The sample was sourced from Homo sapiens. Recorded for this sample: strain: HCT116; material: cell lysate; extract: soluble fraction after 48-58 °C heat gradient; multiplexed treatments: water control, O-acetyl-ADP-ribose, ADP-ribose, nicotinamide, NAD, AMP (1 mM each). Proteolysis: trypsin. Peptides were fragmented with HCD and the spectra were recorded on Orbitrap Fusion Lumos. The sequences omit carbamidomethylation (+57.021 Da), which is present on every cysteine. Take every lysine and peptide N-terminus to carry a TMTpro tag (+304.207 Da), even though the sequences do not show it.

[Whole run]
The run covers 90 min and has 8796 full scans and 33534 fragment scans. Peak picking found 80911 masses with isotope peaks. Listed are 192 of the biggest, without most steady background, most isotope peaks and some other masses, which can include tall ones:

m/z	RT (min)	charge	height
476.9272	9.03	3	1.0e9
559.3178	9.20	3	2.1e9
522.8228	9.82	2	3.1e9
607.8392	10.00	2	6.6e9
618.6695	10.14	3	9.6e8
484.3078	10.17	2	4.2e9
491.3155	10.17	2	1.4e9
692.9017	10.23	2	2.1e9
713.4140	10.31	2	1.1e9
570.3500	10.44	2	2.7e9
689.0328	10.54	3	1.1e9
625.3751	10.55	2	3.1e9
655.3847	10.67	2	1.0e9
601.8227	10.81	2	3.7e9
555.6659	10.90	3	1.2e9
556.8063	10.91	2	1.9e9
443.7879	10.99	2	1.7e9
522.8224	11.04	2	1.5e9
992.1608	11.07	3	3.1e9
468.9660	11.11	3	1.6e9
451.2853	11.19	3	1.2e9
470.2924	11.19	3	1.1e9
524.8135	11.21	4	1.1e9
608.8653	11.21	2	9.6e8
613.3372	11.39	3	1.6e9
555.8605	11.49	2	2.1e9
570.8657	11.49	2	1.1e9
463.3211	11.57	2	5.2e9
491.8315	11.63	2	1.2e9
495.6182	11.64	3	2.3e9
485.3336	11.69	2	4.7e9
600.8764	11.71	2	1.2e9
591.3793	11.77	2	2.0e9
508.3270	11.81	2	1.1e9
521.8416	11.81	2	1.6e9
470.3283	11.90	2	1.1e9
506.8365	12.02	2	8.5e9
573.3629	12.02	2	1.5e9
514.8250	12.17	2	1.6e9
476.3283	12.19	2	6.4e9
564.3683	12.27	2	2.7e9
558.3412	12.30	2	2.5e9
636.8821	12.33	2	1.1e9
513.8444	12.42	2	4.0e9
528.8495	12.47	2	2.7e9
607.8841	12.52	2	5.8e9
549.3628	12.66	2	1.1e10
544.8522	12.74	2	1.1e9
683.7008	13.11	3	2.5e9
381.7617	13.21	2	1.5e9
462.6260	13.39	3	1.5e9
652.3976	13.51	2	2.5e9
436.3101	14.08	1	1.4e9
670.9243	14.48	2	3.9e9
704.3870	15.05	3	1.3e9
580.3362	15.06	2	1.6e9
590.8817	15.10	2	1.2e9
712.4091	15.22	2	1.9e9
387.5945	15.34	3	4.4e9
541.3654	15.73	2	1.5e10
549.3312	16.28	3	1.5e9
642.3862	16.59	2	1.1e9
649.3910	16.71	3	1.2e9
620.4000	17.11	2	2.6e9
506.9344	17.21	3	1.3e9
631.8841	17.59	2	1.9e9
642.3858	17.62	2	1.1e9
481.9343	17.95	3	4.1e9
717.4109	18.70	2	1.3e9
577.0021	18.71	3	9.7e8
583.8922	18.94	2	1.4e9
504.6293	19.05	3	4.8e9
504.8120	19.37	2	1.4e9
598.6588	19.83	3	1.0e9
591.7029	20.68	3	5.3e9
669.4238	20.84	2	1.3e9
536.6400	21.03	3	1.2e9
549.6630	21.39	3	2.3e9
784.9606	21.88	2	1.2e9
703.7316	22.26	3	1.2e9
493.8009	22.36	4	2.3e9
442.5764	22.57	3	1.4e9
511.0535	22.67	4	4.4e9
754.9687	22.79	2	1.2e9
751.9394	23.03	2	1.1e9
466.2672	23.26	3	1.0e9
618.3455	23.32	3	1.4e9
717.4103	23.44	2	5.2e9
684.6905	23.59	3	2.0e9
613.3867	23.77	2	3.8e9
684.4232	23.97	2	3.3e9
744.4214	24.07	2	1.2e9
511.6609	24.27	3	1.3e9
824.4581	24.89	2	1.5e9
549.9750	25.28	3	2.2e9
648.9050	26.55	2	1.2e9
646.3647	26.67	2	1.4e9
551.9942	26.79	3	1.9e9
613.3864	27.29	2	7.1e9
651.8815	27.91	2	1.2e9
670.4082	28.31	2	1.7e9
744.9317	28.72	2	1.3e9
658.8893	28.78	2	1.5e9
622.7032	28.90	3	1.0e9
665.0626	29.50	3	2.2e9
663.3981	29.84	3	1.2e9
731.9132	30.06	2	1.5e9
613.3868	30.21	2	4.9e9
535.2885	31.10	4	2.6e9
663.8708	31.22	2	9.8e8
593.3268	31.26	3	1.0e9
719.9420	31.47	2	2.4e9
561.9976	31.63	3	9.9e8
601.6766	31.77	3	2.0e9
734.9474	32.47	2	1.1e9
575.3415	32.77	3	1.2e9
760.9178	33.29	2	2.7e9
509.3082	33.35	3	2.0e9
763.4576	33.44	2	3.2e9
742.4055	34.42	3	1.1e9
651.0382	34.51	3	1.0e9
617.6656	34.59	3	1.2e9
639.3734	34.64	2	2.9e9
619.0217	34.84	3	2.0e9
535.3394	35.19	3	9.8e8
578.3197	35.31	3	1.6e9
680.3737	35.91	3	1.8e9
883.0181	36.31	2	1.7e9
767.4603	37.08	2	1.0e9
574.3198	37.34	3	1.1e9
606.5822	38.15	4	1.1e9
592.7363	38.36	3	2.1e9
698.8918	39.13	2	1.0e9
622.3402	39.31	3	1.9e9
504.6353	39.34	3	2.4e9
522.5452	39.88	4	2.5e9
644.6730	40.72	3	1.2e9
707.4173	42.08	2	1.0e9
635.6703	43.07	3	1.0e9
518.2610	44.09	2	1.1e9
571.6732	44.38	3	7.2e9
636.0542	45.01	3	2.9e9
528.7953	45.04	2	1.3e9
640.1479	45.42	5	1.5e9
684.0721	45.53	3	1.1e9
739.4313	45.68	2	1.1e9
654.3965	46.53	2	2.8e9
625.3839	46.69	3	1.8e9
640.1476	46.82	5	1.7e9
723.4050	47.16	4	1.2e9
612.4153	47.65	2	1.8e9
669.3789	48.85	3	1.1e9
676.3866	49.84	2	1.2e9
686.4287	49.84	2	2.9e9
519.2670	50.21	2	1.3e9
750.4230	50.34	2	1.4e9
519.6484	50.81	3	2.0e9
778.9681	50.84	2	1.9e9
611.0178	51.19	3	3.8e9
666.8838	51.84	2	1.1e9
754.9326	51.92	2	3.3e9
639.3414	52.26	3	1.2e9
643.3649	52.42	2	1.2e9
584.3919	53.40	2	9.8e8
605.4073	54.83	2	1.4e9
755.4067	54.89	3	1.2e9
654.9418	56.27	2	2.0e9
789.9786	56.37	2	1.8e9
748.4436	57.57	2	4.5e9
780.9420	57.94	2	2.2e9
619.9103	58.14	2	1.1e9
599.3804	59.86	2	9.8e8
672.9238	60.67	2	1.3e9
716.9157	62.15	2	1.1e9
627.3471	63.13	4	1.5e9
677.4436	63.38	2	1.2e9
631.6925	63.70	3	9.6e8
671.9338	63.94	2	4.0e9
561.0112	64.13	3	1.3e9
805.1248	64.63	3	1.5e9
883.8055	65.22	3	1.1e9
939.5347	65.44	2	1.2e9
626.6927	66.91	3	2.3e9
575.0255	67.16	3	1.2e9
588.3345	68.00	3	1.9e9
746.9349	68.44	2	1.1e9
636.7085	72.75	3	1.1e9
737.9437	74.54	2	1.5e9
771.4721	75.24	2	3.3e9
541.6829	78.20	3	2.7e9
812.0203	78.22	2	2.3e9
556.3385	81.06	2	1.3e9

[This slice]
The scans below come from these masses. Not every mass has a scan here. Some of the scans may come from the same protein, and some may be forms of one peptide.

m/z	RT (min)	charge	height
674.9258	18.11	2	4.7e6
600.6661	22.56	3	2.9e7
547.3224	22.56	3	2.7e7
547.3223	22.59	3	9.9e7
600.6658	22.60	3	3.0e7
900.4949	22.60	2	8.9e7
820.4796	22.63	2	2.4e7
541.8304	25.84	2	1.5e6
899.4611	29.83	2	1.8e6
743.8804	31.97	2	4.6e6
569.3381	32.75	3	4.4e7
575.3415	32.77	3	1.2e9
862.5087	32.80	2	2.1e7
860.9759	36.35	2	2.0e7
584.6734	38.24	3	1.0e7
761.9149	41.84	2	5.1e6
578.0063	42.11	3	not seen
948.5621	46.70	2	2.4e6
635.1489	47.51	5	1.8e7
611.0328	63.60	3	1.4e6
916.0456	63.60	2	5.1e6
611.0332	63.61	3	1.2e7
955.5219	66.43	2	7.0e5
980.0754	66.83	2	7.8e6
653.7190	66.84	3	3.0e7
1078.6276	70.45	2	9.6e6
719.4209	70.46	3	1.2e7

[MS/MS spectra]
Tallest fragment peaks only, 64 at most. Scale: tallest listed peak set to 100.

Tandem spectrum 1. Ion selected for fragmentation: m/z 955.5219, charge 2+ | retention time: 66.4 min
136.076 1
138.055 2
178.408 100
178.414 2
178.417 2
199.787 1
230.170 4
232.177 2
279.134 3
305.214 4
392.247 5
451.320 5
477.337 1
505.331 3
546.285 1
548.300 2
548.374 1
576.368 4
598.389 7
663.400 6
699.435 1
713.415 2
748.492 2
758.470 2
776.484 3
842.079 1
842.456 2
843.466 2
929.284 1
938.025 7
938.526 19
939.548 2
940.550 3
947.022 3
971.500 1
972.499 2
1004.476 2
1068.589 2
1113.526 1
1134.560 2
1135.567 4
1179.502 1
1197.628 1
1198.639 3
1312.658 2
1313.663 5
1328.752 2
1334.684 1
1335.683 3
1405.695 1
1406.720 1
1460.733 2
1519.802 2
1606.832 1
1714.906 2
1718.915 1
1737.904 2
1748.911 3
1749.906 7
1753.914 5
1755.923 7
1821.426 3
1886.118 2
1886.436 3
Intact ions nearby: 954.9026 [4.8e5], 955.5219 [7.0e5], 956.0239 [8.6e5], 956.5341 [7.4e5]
Identified fragments:
- Imm-Y, 136.076
- tag ion, 305.214
- b1, 392.247
- y1, 451.320
- a2, 477.337
- b2, 505.331
- a3, 548.374
- b3, 576.368
- y2, 598.389
- b4, 663.400
- y3, 713.415
- a5, 748.492
- b5-H2O, 758.470
- b5, 776.484
- y4, 842.456
- y4 iso1, 843.466
- b6, 939.548
- b6 iso1, 940.550
- y5, 971.500
- b7, 1068.589
- y6, 1134.560
- b8, 1197.628
- b9, 1312.658
- y8, 1334.684
Plausible peptides:
1) SLASLYEEDFK | 0.99
Protein: Probable cysteine--tRNA ligase, mitochondrial (CARS2, Q9HA77)

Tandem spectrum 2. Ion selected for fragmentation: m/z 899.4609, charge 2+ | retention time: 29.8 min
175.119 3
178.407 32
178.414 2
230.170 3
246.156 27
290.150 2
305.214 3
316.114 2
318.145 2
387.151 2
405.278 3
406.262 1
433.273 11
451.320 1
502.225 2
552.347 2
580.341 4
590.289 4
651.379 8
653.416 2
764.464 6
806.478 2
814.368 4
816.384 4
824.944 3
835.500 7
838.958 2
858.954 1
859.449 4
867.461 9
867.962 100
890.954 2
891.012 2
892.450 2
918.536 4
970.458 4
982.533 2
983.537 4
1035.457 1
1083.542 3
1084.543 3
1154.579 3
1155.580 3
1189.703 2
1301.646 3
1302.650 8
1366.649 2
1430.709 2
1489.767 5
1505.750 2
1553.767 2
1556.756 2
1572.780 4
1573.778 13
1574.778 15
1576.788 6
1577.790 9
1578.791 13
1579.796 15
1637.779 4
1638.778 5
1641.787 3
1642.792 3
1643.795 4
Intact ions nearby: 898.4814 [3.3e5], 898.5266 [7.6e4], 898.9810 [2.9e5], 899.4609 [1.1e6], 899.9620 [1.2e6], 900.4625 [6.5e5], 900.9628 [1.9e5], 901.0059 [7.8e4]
Identified fragments:
- y1, 175.119
- y2, 246.156
- tag ion, 305.214
- a1, 405.278
- b1, 433.273
- y5-NH3, 502.225
- a2, 552.347
- b2, 580.341
- y6, 590.289
- b3, 651.379
- b4, 764.464
- y8, 816.384
- b5, 835.500
- parent-CH4SO(2+), 867.461
- parent-NH3(2+), 890.954
- b6-CH4SO, 918.536
- y10-CH4SO, 970.458
- b6, 982.533
- y11-CH4SO, 1083.542
- y11-CH4SO iso1, 1084.543
- y12-CH4SO, 1154.579
- y12-CH4SO iso1, 1155.580
- y13-CH4SO, 1301.646
Plausible peptides:
1) QFALAM[Oxidation]PEATGDAR | 0.99
Protein: Probable cysteine--tRNA ligase, mitochondrial (CARS2, Q9HA77)

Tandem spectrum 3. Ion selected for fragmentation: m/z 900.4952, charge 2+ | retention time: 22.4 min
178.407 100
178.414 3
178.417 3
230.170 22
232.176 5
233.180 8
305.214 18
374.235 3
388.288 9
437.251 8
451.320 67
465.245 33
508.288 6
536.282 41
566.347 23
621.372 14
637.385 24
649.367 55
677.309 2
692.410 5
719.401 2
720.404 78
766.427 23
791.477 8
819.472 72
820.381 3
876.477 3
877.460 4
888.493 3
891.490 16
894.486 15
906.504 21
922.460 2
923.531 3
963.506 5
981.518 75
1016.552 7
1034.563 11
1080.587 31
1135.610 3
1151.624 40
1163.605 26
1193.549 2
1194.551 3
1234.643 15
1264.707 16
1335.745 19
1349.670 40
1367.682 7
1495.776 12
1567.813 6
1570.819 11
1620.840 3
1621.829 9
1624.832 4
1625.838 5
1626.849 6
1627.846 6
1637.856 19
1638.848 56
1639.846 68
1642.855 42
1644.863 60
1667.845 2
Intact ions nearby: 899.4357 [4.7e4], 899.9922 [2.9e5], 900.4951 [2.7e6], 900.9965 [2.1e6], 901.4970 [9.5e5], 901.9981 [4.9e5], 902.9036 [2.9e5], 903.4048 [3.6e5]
Identified fragments:
- tag ion, 305.214
- a1, 437.251
- y1, 451.320
- b1, 465.245
- a2, 508.288
- b2, 536.282
- y2, 566.347
- a3, 621.372
- y3, 637.385
- b3, 649.367
- a4, 692.410
- b4, 720.404
- y4, 766.427
- a5, 791.477
- b5, 819.472
- y5-H2O, 876.477
- y5-NH3, 877.460
- b6-H2O, 888.493
- parent-H2O(2+), 891.490
- y5, 894.486
- b6, 906.504
- y6-H2O, 963.506
- y6, 981.518
- b7-H2O, 1016.552
- b7, 1034.563
- y7, 1080.587
- a8, 1135.610
- y8, 1151.624
- b8, 1163.605
- b9, 1234.643
- y9, 1264.707
- y10, 1335.745
- b10, 1349.670
Plausible peptides:
1) CALAVSQEADK | 0.99
Protein: T-complex protein 1 subunit epsilon (CCT5, P48643)

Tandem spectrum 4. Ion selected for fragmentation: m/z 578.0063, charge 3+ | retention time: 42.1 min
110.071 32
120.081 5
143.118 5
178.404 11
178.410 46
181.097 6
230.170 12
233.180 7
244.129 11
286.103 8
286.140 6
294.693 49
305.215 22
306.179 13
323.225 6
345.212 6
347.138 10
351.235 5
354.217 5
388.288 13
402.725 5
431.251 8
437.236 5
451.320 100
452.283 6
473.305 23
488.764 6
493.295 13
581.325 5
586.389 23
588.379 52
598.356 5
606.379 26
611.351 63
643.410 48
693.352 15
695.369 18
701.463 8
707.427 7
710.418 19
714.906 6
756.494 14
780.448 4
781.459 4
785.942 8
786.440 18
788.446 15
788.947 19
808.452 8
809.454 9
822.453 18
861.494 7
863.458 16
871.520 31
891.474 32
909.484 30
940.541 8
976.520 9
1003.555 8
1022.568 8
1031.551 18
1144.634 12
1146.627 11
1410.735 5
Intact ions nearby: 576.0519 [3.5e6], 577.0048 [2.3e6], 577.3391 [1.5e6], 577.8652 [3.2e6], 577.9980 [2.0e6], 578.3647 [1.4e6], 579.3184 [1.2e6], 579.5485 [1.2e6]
Identified fragments:
- Imm-H, 110.071
- int GID, 286.140
- y2(2+), 294.693
- tag ion, 305.215
- y3(2+), 351.235
- y4(2+), 431.251
- y1, 451.320
- b2, 473.305
- y5(2+), 488.764
- b3, 586.389
- y2, 588.379
- b4, 643.410
- y3, 701.463
- b5, 756.494
- y4, 861.494
- b6, 871.520
- y5, 976.520
- a7, 1003.555
- b7, 1031.551
- b8, 1144.634
- y7, 1146.627
Plausible peptides:
1) PALGIDCLHK | 0.99
Protein: T-complex protein 1 subunit epsilon (CCT5, P48643)

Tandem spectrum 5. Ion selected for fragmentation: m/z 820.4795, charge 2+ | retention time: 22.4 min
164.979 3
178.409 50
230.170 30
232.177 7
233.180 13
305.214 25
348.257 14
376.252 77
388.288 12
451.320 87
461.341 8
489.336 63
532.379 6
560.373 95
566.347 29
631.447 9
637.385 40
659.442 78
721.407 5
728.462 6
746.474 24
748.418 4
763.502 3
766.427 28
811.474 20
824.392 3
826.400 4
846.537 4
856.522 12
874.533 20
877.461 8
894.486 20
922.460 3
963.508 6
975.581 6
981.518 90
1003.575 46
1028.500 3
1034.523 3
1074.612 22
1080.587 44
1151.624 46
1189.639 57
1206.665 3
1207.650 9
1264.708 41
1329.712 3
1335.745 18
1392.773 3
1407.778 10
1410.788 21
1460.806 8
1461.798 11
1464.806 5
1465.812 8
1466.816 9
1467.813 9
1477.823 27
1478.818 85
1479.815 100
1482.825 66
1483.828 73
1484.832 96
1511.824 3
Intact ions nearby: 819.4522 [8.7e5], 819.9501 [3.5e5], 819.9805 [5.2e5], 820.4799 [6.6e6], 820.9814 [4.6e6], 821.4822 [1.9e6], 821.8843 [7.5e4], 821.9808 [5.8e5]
Against scan 3, this peptide measures about 160.03 Da lighter. The two peak together, so the shorter may have broken off the longer in the ion source. Recurring here: that scan's y2, y3, y4, y5, y6, y7, y8 and y9. Moved by the same mass: that scan's b2 to 376.252 (b1 here), b3 to 489.336 (b2 here), b4 to 560.373 (b3 here), b5 to 659.442 (b4 here), b6 to 746.474 (b5 here).
Identified fragments:
- tag ion, 305.214
- a1, 348.257
- b1, 376.252
- y1, 451.320
- a2, 461.341
- b2, 489.336
- a3, 532.379
- b3, 560.373
- y2, 566.347
- a4, 631.447
- y3, 637.385
- b4, 659.442
- b5-H2O, 728.462
- b5, 746.474
- y4-H2O, 748.418
- y4, 766.427
- parent-H2O(2+), 811.474
- a6, 846.537
- b6-H2O, 856.522
- b6, 874.533
- y5-NH3, 877.461
- y5, 894.486
- y6-H2O, 963.508
- a7, 975.581
- y6, 981.518
- b7, 1003.575
- b8, 1074.612
- y7, 1080.587
- y8, 1151.624
- b9, 1189.639
- y9, 1264.708
Plausible peptides:
1) ALAVSQEADK | 0.99
Protein: T-complex protein 1 subunit epsilon (CCT5, P48643)

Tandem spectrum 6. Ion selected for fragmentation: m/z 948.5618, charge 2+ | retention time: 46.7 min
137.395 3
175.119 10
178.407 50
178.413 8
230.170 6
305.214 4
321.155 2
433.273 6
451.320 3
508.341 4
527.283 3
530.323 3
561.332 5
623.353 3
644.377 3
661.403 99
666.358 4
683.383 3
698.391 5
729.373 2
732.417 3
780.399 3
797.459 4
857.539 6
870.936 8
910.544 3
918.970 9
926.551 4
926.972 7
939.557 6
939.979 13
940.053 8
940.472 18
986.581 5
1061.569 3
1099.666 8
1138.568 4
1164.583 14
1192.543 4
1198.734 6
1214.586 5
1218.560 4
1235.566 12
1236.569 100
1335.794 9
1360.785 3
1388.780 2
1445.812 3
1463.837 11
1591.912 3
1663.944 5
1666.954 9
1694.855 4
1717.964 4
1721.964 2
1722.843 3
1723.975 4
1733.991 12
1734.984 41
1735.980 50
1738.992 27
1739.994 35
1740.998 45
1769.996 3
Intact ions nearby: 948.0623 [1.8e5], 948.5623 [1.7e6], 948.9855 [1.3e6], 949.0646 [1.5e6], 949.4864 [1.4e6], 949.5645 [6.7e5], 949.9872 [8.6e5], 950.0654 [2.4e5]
Identified fragments:
- tag ion, 305.214
- b1, 433.273
- y1, 451.320
- y2, 508.341
- b2, 561.332
- b3, 698.391
- b4, 797.459
- b5, 910.544
- parent-H2O(2+), 939.557
- parent-NH3(2+), 940.053
- y6, 986.581
- b6, 1061.569
- y7, 1099.666
- y8, 1198.734
- y9, 1335.794
- a9, 1360.785
- b9, 1388.780
- b10, 1445.812
Plausible peptides:
1) QQHVIETLIGK with a sodium ion in place of a proton (+21.982 Da) (unlocalised) | 0.40
2) something unlisted | 0.60
Protein: T-complex protein 1 subunit epsilon (CCT5, P48643), if the peptide is right

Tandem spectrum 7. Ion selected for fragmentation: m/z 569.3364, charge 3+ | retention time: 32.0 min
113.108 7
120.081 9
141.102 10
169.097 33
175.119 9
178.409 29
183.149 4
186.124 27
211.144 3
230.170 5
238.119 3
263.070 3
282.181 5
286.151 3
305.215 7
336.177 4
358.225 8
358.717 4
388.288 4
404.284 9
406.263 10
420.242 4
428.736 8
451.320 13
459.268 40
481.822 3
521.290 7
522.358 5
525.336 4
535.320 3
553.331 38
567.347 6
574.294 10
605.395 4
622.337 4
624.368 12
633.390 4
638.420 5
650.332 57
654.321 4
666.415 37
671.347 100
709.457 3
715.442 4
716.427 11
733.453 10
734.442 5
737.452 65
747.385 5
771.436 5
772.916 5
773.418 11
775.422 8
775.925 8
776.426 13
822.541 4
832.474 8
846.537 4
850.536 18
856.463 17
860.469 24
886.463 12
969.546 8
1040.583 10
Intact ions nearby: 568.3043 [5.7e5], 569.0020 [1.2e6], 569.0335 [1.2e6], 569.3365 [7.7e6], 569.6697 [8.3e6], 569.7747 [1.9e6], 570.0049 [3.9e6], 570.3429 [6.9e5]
Identified fragments:
- tag ion, 305.215
- y4-H2O(2+), 358.225
- y4-NH3(2+), 358.717
- b1, 420.242
- y1, 451.320
- b2, 521.290
- y2, 522.358
- y3, 605.395
- a3, 622.337
- b3, 650.332
- y4-H2O, 715.442
- y4-NH3, 716.427
- y4, 733.453
- b4, 747.385
- a5, 832.474
- y5, 846.537
- b5, 860.469
Plausible peptides:
1) DTEPLIQT[Dehydrated]AK | 0.90
Protein: T-complex protein 1 subunit epsilon (CCT5, P48643)

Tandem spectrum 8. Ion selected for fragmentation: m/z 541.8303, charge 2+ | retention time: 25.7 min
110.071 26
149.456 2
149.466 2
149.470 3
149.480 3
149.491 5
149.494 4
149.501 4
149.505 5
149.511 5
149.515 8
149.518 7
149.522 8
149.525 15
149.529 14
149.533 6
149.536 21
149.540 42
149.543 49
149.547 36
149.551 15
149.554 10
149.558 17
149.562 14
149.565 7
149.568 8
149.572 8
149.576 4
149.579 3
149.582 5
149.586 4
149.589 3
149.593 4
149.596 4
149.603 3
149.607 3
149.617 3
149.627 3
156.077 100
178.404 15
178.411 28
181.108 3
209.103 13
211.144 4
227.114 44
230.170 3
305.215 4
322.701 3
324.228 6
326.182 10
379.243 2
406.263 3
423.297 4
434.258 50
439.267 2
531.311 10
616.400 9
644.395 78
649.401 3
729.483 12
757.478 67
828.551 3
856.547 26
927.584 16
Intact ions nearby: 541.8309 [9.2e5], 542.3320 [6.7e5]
Identified fragments:
- Imm-H, 110.071
- y1, 156.077
- y2-H2O, 209.103
- int PL, 211.144
- y2, 227.114
- tag ion, 305.215
- int PLI, 324.228
- y3, 326.182
- a1, 406.263
- int PLIV, 423.297
- b1, 434.258
- y4, 439.267
- b2, 531.311
- a3, 616.400
- b3, 644.395
- y6, 649.401
- a4, 729.483
- b4, 757.478
- a5, 828.551
- b5, 856.547
- b6, 927.584
Plausible peptides:
1) EPLIVAH | 0.99
Protein: Probable cysteine--tRNA ligase, mitochondrial (CARS2, Q9HA77)

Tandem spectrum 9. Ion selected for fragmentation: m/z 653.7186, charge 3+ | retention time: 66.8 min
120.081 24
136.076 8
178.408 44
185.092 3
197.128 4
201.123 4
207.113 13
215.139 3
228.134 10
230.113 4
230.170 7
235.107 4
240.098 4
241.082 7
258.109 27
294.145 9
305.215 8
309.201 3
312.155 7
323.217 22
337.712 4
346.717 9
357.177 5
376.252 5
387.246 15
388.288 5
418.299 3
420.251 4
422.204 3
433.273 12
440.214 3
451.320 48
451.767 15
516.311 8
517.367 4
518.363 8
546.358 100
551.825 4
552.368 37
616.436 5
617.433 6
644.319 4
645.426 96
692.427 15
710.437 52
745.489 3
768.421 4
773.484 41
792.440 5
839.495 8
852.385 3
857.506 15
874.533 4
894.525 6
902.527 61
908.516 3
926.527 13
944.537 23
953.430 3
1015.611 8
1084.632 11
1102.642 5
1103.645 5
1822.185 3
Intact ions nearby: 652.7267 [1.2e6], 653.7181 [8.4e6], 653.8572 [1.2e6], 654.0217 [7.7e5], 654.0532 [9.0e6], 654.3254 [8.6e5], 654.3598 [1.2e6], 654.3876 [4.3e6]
Identified fragments:
- Imm-F, 120.081
- int IS, 201.123
- int SF-CO, 207.113
- int VQ, 228.134
- int QE-CO, 230.113
- int SF, 235.107
- int QE-H2O, 240.098
- int QE, 258.109
- tag ion, 305.215
- y4-H2O(2+), 346.717
- int VQE, 357.177
- b1, 376.252
- y5-H2O(2+), 420.251
- b2, 433.273
- y1, 451.320
- a3, 518.363
- b3, 546.358
- y2, 552.368
- a4, 617.433
- b4, 645.426
- y4-H2O, 692.427
- y4, 710.437
- a5, 745.489
- b5, 773.484
- y5-H2O, 839.495
- y5, 857.506
- a6, 874.533
- b6, 902.527
- y6-H2O, 926.527
- y6, 944.537
- b7, 1015.611
- b8-H2O, 1084.632
- b8, 1102.642
- b8 iso1, 1103.645
Plausible peptides:
1) AGLVQEISFGTTK | 0.99
Protein: T-complex protein 1 subunit epsilon (CCT5, P48643)

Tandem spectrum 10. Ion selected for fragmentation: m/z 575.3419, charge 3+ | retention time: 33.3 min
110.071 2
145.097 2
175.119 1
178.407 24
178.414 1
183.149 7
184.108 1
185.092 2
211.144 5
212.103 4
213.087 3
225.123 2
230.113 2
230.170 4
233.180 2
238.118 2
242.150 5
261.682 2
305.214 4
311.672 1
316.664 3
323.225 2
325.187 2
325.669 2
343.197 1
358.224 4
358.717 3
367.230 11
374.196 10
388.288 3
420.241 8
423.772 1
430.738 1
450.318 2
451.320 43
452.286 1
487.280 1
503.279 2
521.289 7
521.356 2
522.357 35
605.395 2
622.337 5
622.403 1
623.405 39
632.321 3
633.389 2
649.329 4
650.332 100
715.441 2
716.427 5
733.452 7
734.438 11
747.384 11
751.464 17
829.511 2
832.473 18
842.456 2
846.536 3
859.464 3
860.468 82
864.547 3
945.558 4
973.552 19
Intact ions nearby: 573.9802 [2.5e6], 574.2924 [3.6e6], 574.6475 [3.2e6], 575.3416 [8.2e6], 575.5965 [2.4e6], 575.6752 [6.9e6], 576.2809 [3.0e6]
Against scan 7, the neutral mass is about 18.02 Da heavier. Recurring here: that scan's b1, b2, b3, b4, b5, y1 and y2. Shifted by that mass: that scan's y3 to 623.405, y4 to 751.464, y5 to 864.547.
Identified fragments:
- int PL-CO, 183.149
- int PL, 211.144
- int QT-H2O, 212.103
- int QT, 230.113
- int IQ, 242.150
- y2(2+), 261.682
- tag ion, 305.214
- int IQT-H2O, 325.187
- int IQT, 343.197
- y4-H2O(2+), 367.230
- b1, 420.241
- y5-H2O(2+), 423.772
- y1, 451.320
- int PLIQ, 452.286
- b2-H2O, 503.279
- b2, 521.289
- y2, 522.357
- y3-H2O, 605.395
- a3, 622.337
- y3, 623.405
- b3-H2O, 632.321
- b3, 650.332
- y4-H2O, 733.452
- y4-NH3, 734.438
- b4, 747.384
- y4, 751.464
- a5, 832.473
- b5-H2O, 842.456
- y5-H2O, 846.536
- b5, 860.468
- y5, 864.547
- a6, 945.558
- b6, 973.552
Plausible peptides:
1) DTEPLIQTAK | 0.99
Protein: T-complex protein 1 subunit epsilon (CCT5, P48643)

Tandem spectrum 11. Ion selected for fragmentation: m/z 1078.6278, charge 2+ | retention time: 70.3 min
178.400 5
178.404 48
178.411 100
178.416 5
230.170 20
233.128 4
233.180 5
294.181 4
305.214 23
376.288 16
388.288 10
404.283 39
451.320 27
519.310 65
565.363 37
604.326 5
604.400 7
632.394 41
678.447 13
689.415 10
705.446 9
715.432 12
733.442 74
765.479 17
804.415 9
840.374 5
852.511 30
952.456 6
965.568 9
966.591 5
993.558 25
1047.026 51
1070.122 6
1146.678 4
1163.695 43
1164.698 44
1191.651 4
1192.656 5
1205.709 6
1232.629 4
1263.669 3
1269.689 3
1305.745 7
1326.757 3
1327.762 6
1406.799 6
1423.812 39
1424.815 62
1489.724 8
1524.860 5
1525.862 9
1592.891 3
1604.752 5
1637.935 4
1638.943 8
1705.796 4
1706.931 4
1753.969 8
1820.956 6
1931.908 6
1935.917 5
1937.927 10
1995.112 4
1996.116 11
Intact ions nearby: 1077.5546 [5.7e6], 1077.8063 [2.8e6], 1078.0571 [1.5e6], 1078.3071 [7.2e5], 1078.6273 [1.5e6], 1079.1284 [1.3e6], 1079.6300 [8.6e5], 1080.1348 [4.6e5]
Identified fragments:
- tag ion, 305.214
- a1, 376.288
- b1, 404.283
- y1, 451.320
- b2, 519.310
- y2, 565.363
- a3, 604.400
- b3, 632.394
- y3, 678.447
- a4, 705.446
- b4-H2O, 715.432
- b4, 733.442
- y4, 765.479
- y5, 852.511
- a6, 965.568
- b6, 993.558
- parent-NH3(2+), 1070.122
- y8-NH3, 1146.678
- y8, 1163.695
- y8 iso1, 1164.698
- b8, 1191.651
- y9, 1326.757
- y10, 1423.812
- y10 iso1, 1424.815
- y11, 1524.860
- y12, 1637.935
Plausible peptides:
1) VDLTPYPTISSINK | 0.99
Protein: Maleylacetoacetate isomerase (GSTZ1, O43708)

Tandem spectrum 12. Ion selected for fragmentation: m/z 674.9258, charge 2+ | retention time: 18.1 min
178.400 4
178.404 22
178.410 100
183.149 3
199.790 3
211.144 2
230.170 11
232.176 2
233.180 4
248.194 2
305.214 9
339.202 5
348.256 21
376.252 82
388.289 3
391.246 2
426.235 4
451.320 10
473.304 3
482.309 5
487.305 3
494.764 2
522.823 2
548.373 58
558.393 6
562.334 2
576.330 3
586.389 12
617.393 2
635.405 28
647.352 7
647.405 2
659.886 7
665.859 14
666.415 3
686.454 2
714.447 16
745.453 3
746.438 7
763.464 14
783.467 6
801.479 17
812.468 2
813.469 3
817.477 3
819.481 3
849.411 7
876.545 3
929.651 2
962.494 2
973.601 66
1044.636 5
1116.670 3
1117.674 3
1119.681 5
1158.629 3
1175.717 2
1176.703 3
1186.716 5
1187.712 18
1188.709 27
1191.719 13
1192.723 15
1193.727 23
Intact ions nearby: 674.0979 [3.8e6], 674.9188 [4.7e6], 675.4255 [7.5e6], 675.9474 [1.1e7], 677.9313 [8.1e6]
Identified fragments:
- int PI-CO, 183.149
- int PI, 211.144
- tag ion, 305.214
- int PIQ, 339.202
- a1, 348.256
- b1, 376.252
- int PIQS, 426.235
- y1, 451.320
- b2, 473.304
- y6(2+), 487.305
- y2, 548.373
- a3, 558.393
- b3, 586.389
- y3-H2O, 617.393
- y3, 635.405
- parent-NH3(2+), 666.415
- a4, 686.454
- b4, 714.447
- y4-H2O, 745.453
- y4-NH3, 746.438
- y4, 763.464
- b5-H2O, 783.467
- b5, 801.479
- y5, 876.545
- y6, 973.601
Plausible peptides:
1) APIQSPK | 0.99
Protein: Zinc finger ZZ-type and EF-hand domain-containing protein 1 (ZZEF1, O43149)

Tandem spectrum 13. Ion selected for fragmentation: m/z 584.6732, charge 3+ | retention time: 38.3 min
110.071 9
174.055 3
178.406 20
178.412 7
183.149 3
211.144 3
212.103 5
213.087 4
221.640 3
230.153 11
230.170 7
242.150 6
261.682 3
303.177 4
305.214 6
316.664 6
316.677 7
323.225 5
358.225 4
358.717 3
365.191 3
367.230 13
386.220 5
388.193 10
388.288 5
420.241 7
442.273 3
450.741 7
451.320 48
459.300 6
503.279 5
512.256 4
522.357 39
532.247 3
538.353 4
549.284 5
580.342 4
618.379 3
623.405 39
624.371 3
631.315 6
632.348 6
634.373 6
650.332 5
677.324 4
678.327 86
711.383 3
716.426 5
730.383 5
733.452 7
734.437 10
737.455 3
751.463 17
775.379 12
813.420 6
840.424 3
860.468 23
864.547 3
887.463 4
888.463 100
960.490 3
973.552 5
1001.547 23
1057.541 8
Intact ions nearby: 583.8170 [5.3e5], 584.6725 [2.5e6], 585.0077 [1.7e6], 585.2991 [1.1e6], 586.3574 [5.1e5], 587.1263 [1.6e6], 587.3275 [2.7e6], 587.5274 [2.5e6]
Relative to scan 10, this peptide measures about 27.99 Da heavier. The peaks in common include that scan's b1, y1, y2, y2(2+), y3, y4 and y5. Shifted by that mass: scan 10's b2 to 549.284, b3 to 678.327, b4 to 775.379, b5 to 888.463, b6 to 1001.547.
Identified fragments:
- int PL-CO, 183.149
- int PL, 211.144
- int IQ, 242.150
- y2(2+), 261.682
- tag ion, 305.214
- y4-H2O(2+), 367.230
- b1, 420.241
- y1, 451.320
- y2, 522.357
- b2, 549.284
- y3, 623.405
- int PLIQTA, 624.371
- a3, 650.332
- b3, 678.327
- y4-H2O, 733.452
- y4-NH3, 734.437
- y4, 751.463
- b4, 775.379
- a5, 860.468
- y5, 864.547
- b5, 888.463
- a6, 973.552
- b6, 1001.547
Plausible peptides:
1) DT[Formyl]EPLIQTAK | 0.90
Protein: T-complex protein 1 subunit epsilon (CCT5, P48643)

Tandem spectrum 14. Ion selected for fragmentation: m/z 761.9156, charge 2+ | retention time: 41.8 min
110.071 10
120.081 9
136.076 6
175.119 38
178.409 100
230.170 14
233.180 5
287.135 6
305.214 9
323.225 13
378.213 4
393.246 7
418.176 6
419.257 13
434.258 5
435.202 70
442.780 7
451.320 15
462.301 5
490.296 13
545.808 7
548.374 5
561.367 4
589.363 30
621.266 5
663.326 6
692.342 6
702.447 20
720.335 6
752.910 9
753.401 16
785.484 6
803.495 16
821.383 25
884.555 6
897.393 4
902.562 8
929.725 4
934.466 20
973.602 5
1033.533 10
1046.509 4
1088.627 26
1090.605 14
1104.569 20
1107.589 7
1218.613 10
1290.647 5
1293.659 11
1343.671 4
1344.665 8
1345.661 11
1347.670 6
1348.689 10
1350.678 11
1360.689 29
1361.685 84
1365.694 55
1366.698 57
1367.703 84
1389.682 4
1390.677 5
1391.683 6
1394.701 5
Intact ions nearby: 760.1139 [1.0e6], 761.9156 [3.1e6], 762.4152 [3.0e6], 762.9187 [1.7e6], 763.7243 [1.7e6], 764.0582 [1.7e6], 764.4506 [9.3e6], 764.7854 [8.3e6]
Identified fragments:
- y1, 175.119
- y2-NH3, 287.135
- tag ion, 305.214
- y3-NH3, 418.176
- b1, 419.257
- y3, 435.202
- a2, 462.301
- b2, 490.296
- a3, 561.367
- b3, 589.363
- y5, 621.266
- b4, 702.447
- y6, 720.335
- parent-H2O(2+), 752.910
- parent-NH3(2+), 753.401
- b5-H2O, 785.484
- b5, 803.495
- y7, 821.383
- b6-H2O, 884.555
- b6, 902.562
- y8, 934.466
- b7, 973.602
- y9, 1033.533
- b8, 1088.627
- y10, 1104.569
Plausible peptides:
1) NAVLTVADMER | 0.99
Protein: T-complex protein 1 subunit epsilon (CCT5, P48643)

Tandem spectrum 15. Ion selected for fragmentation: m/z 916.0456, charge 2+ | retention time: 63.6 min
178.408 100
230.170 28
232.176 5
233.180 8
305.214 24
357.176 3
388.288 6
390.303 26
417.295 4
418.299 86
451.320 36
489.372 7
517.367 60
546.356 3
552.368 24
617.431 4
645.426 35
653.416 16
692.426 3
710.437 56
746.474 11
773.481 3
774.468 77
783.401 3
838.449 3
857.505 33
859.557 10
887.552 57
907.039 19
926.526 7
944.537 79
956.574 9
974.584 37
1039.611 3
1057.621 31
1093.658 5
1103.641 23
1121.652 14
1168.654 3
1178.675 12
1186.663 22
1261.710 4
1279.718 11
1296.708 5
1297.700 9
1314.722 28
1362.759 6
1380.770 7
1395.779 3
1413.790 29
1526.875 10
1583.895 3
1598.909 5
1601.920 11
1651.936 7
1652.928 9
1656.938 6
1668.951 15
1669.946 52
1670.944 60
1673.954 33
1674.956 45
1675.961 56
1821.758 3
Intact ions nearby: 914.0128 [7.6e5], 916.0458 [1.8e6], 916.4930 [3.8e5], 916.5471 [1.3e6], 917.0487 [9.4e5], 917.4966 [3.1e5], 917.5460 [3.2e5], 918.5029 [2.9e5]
Compared with scan 9, the neutral mass is about 128.06 Da lighter. The peaks in common include scan 9's y1, y2, y4, y5 and y6. Moved by the same mass: scan 9's b3 to 418.299 (b1 here), b4 to 517.367 (b2 here), b5 to 645.426 (b3 here), b6 to 774.468 (b4 here), b7 to 887.552 (b5 here).
Identified fragments:
- tag ion, 305.214
- int VQE, 357.176
- a1, 390.303
- b1, 418.299
- y1, 451.320
- a2, 489.372
- b2, 517.367
- y2, 552.368
- a3, 617.431
- b3, 645.426
- y3, 653.416
- y4-H2O, 692.426
- y4, 710.437
- a4, 746.474
- b4, 774.468
- y5, 857.505
- a5, 859.557
- b5, 887.552
- parent-H2O(2+), 907.039
- y6-H2O, 926.526
- y6, 944.537
- b6-H2O, 956.574
- b6, 974.584
- y7-H2O, 1039.611
- y7, 1057.621
- a7, 1093.658
- b7-H2O, 1103.641
- b7, 1121.652
- y8-H2O, 1168.654
- b8, 1178.675
- y8, 1186.663
- b9-H2O, 1261.710
- b9, 1279.718
- y9-H2O, 1296.708
- y9-NH3, 1297.700
- y9, 1314.722
- b10-H2O, 1362.759
- b10, 1380.770
- y10-H2O, 1395.779
- y10, 1413.790
Plausible peptides:
1) LVQEISFGTTK | 0.99
Protein: T-complex protein 1 subunit epsilon (CCT5, P48643)

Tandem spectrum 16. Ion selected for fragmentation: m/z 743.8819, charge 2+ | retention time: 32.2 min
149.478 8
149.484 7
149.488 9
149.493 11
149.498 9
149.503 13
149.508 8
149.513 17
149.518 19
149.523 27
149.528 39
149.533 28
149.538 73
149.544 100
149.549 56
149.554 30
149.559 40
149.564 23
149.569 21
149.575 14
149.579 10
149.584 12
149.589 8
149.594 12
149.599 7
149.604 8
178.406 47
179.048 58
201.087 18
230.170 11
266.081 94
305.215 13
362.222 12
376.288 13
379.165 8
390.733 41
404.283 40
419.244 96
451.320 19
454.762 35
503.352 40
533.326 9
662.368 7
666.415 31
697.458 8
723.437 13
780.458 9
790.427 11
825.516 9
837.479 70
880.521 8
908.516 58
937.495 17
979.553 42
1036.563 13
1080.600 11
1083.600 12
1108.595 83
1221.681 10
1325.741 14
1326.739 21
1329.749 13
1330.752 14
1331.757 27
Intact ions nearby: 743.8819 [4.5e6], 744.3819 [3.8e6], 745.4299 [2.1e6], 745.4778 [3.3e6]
Identified fragments:
- y1, 179.048
- y2, 266.081
- tag ion, 305.215
- a1, 376.288
- y3, 379.165
- b1, 404.283
- b2, 503.352
- b3, 666.415
- b4, 723.437
- b5, 780.458
- b6, 837.479
- a7, 880.521
- b7, 908.516
- b8, 979.553
- a9, 1080.600
- b9, 1108.595
- b10, 1221.681
Plausible peptides:
1) VVYGGGAAEISC | 0.99
Protein: T-complex protein 1 subunit epsilon (CCT5, P48643)

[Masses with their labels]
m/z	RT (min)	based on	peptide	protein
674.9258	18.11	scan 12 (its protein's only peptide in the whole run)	APIQSPK	ZZEF1 (rests on one peptide)
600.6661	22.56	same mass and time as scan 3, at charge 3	CALAVSQEADK	CCT5
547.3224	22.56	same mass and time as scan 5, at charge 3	ALAVSQEADK	CCT5
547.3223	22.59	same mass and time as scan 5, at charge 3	ALAVSQEADK	CCT5
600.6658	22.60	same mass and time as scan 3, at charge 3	CALAVSQEADK	CCT5
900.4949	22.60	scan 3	CALAVSQEADK	CCT5
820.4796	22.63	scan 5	ALAVSQEADK	CCT5
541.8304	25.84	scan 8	EPLIVAH	CARS2
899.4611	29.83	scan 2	QFALAM[Oxidation]PEATGDAR	CARS2
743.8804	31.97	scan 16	VVYGGGAAEISC	CCT5
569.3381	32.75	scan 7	DTEPLIQT[Dehydrated]AK	CCT5
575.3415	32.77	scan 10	DTEPLIQTAK	CCT5
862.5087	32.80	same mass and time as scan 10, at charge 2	DTEPLIQTAK	CCT5
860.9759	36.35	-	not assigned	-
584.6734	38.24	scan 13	DT[Formyl]EPLIQTAK	CCT5
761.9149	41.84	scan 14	NAVLTVADMER	CCT5
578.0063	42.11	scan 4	PALGIDCLHK	CCT5
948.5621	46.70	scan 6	QQHVIETLIGK with a sodium ion in place of a proton (+21.982 Da) (unlocalised) (only a guess)	CCT5, if the peptide is right
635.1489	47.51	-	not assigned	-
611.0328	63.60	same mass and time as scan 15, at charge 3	LVQEISFGTTK	CCT5
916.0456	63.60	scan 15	LVQEISFGTTK	CCT5
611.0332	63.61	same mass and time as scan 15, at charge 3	LVQEISFGTTK	CCT5
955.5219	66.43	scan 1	SLASLYEEDFK	CARS2
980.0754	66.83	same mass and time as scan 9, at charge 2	AGLVQEISFGTTK	CCT5
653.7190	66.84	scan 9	AGLVQEISFGTTK	CCT5
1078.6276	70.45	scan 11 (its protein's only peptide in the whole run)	VDLTPYPTISSINK	GSTZ1 (rests on one peptide)
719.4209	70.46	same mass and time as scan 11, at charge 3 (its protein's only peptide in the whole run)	VDLTPYPTISSINK	GSTZ1 (rests on one peptide)

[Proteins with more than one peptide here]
- Scans 1, 2 and 8: 3 peptides of Probable cysteine--tRNA ligase, mitochondrial (CARS2, Q9HA77). These scans cover residues 63-69, 138-148 and 499-512 of its 564 residues.
- Scans 3, 4, 5, 7, 9, 10, 13, 14, 15 and 16: 8 peptides of T-complex protein 1 subunit epsilon (CCT5, P48643). These scans cover residues 161-170, 191-201, 356-368, 418-439 and 487-496 of its 541 residues. Scan 6 may belong here too.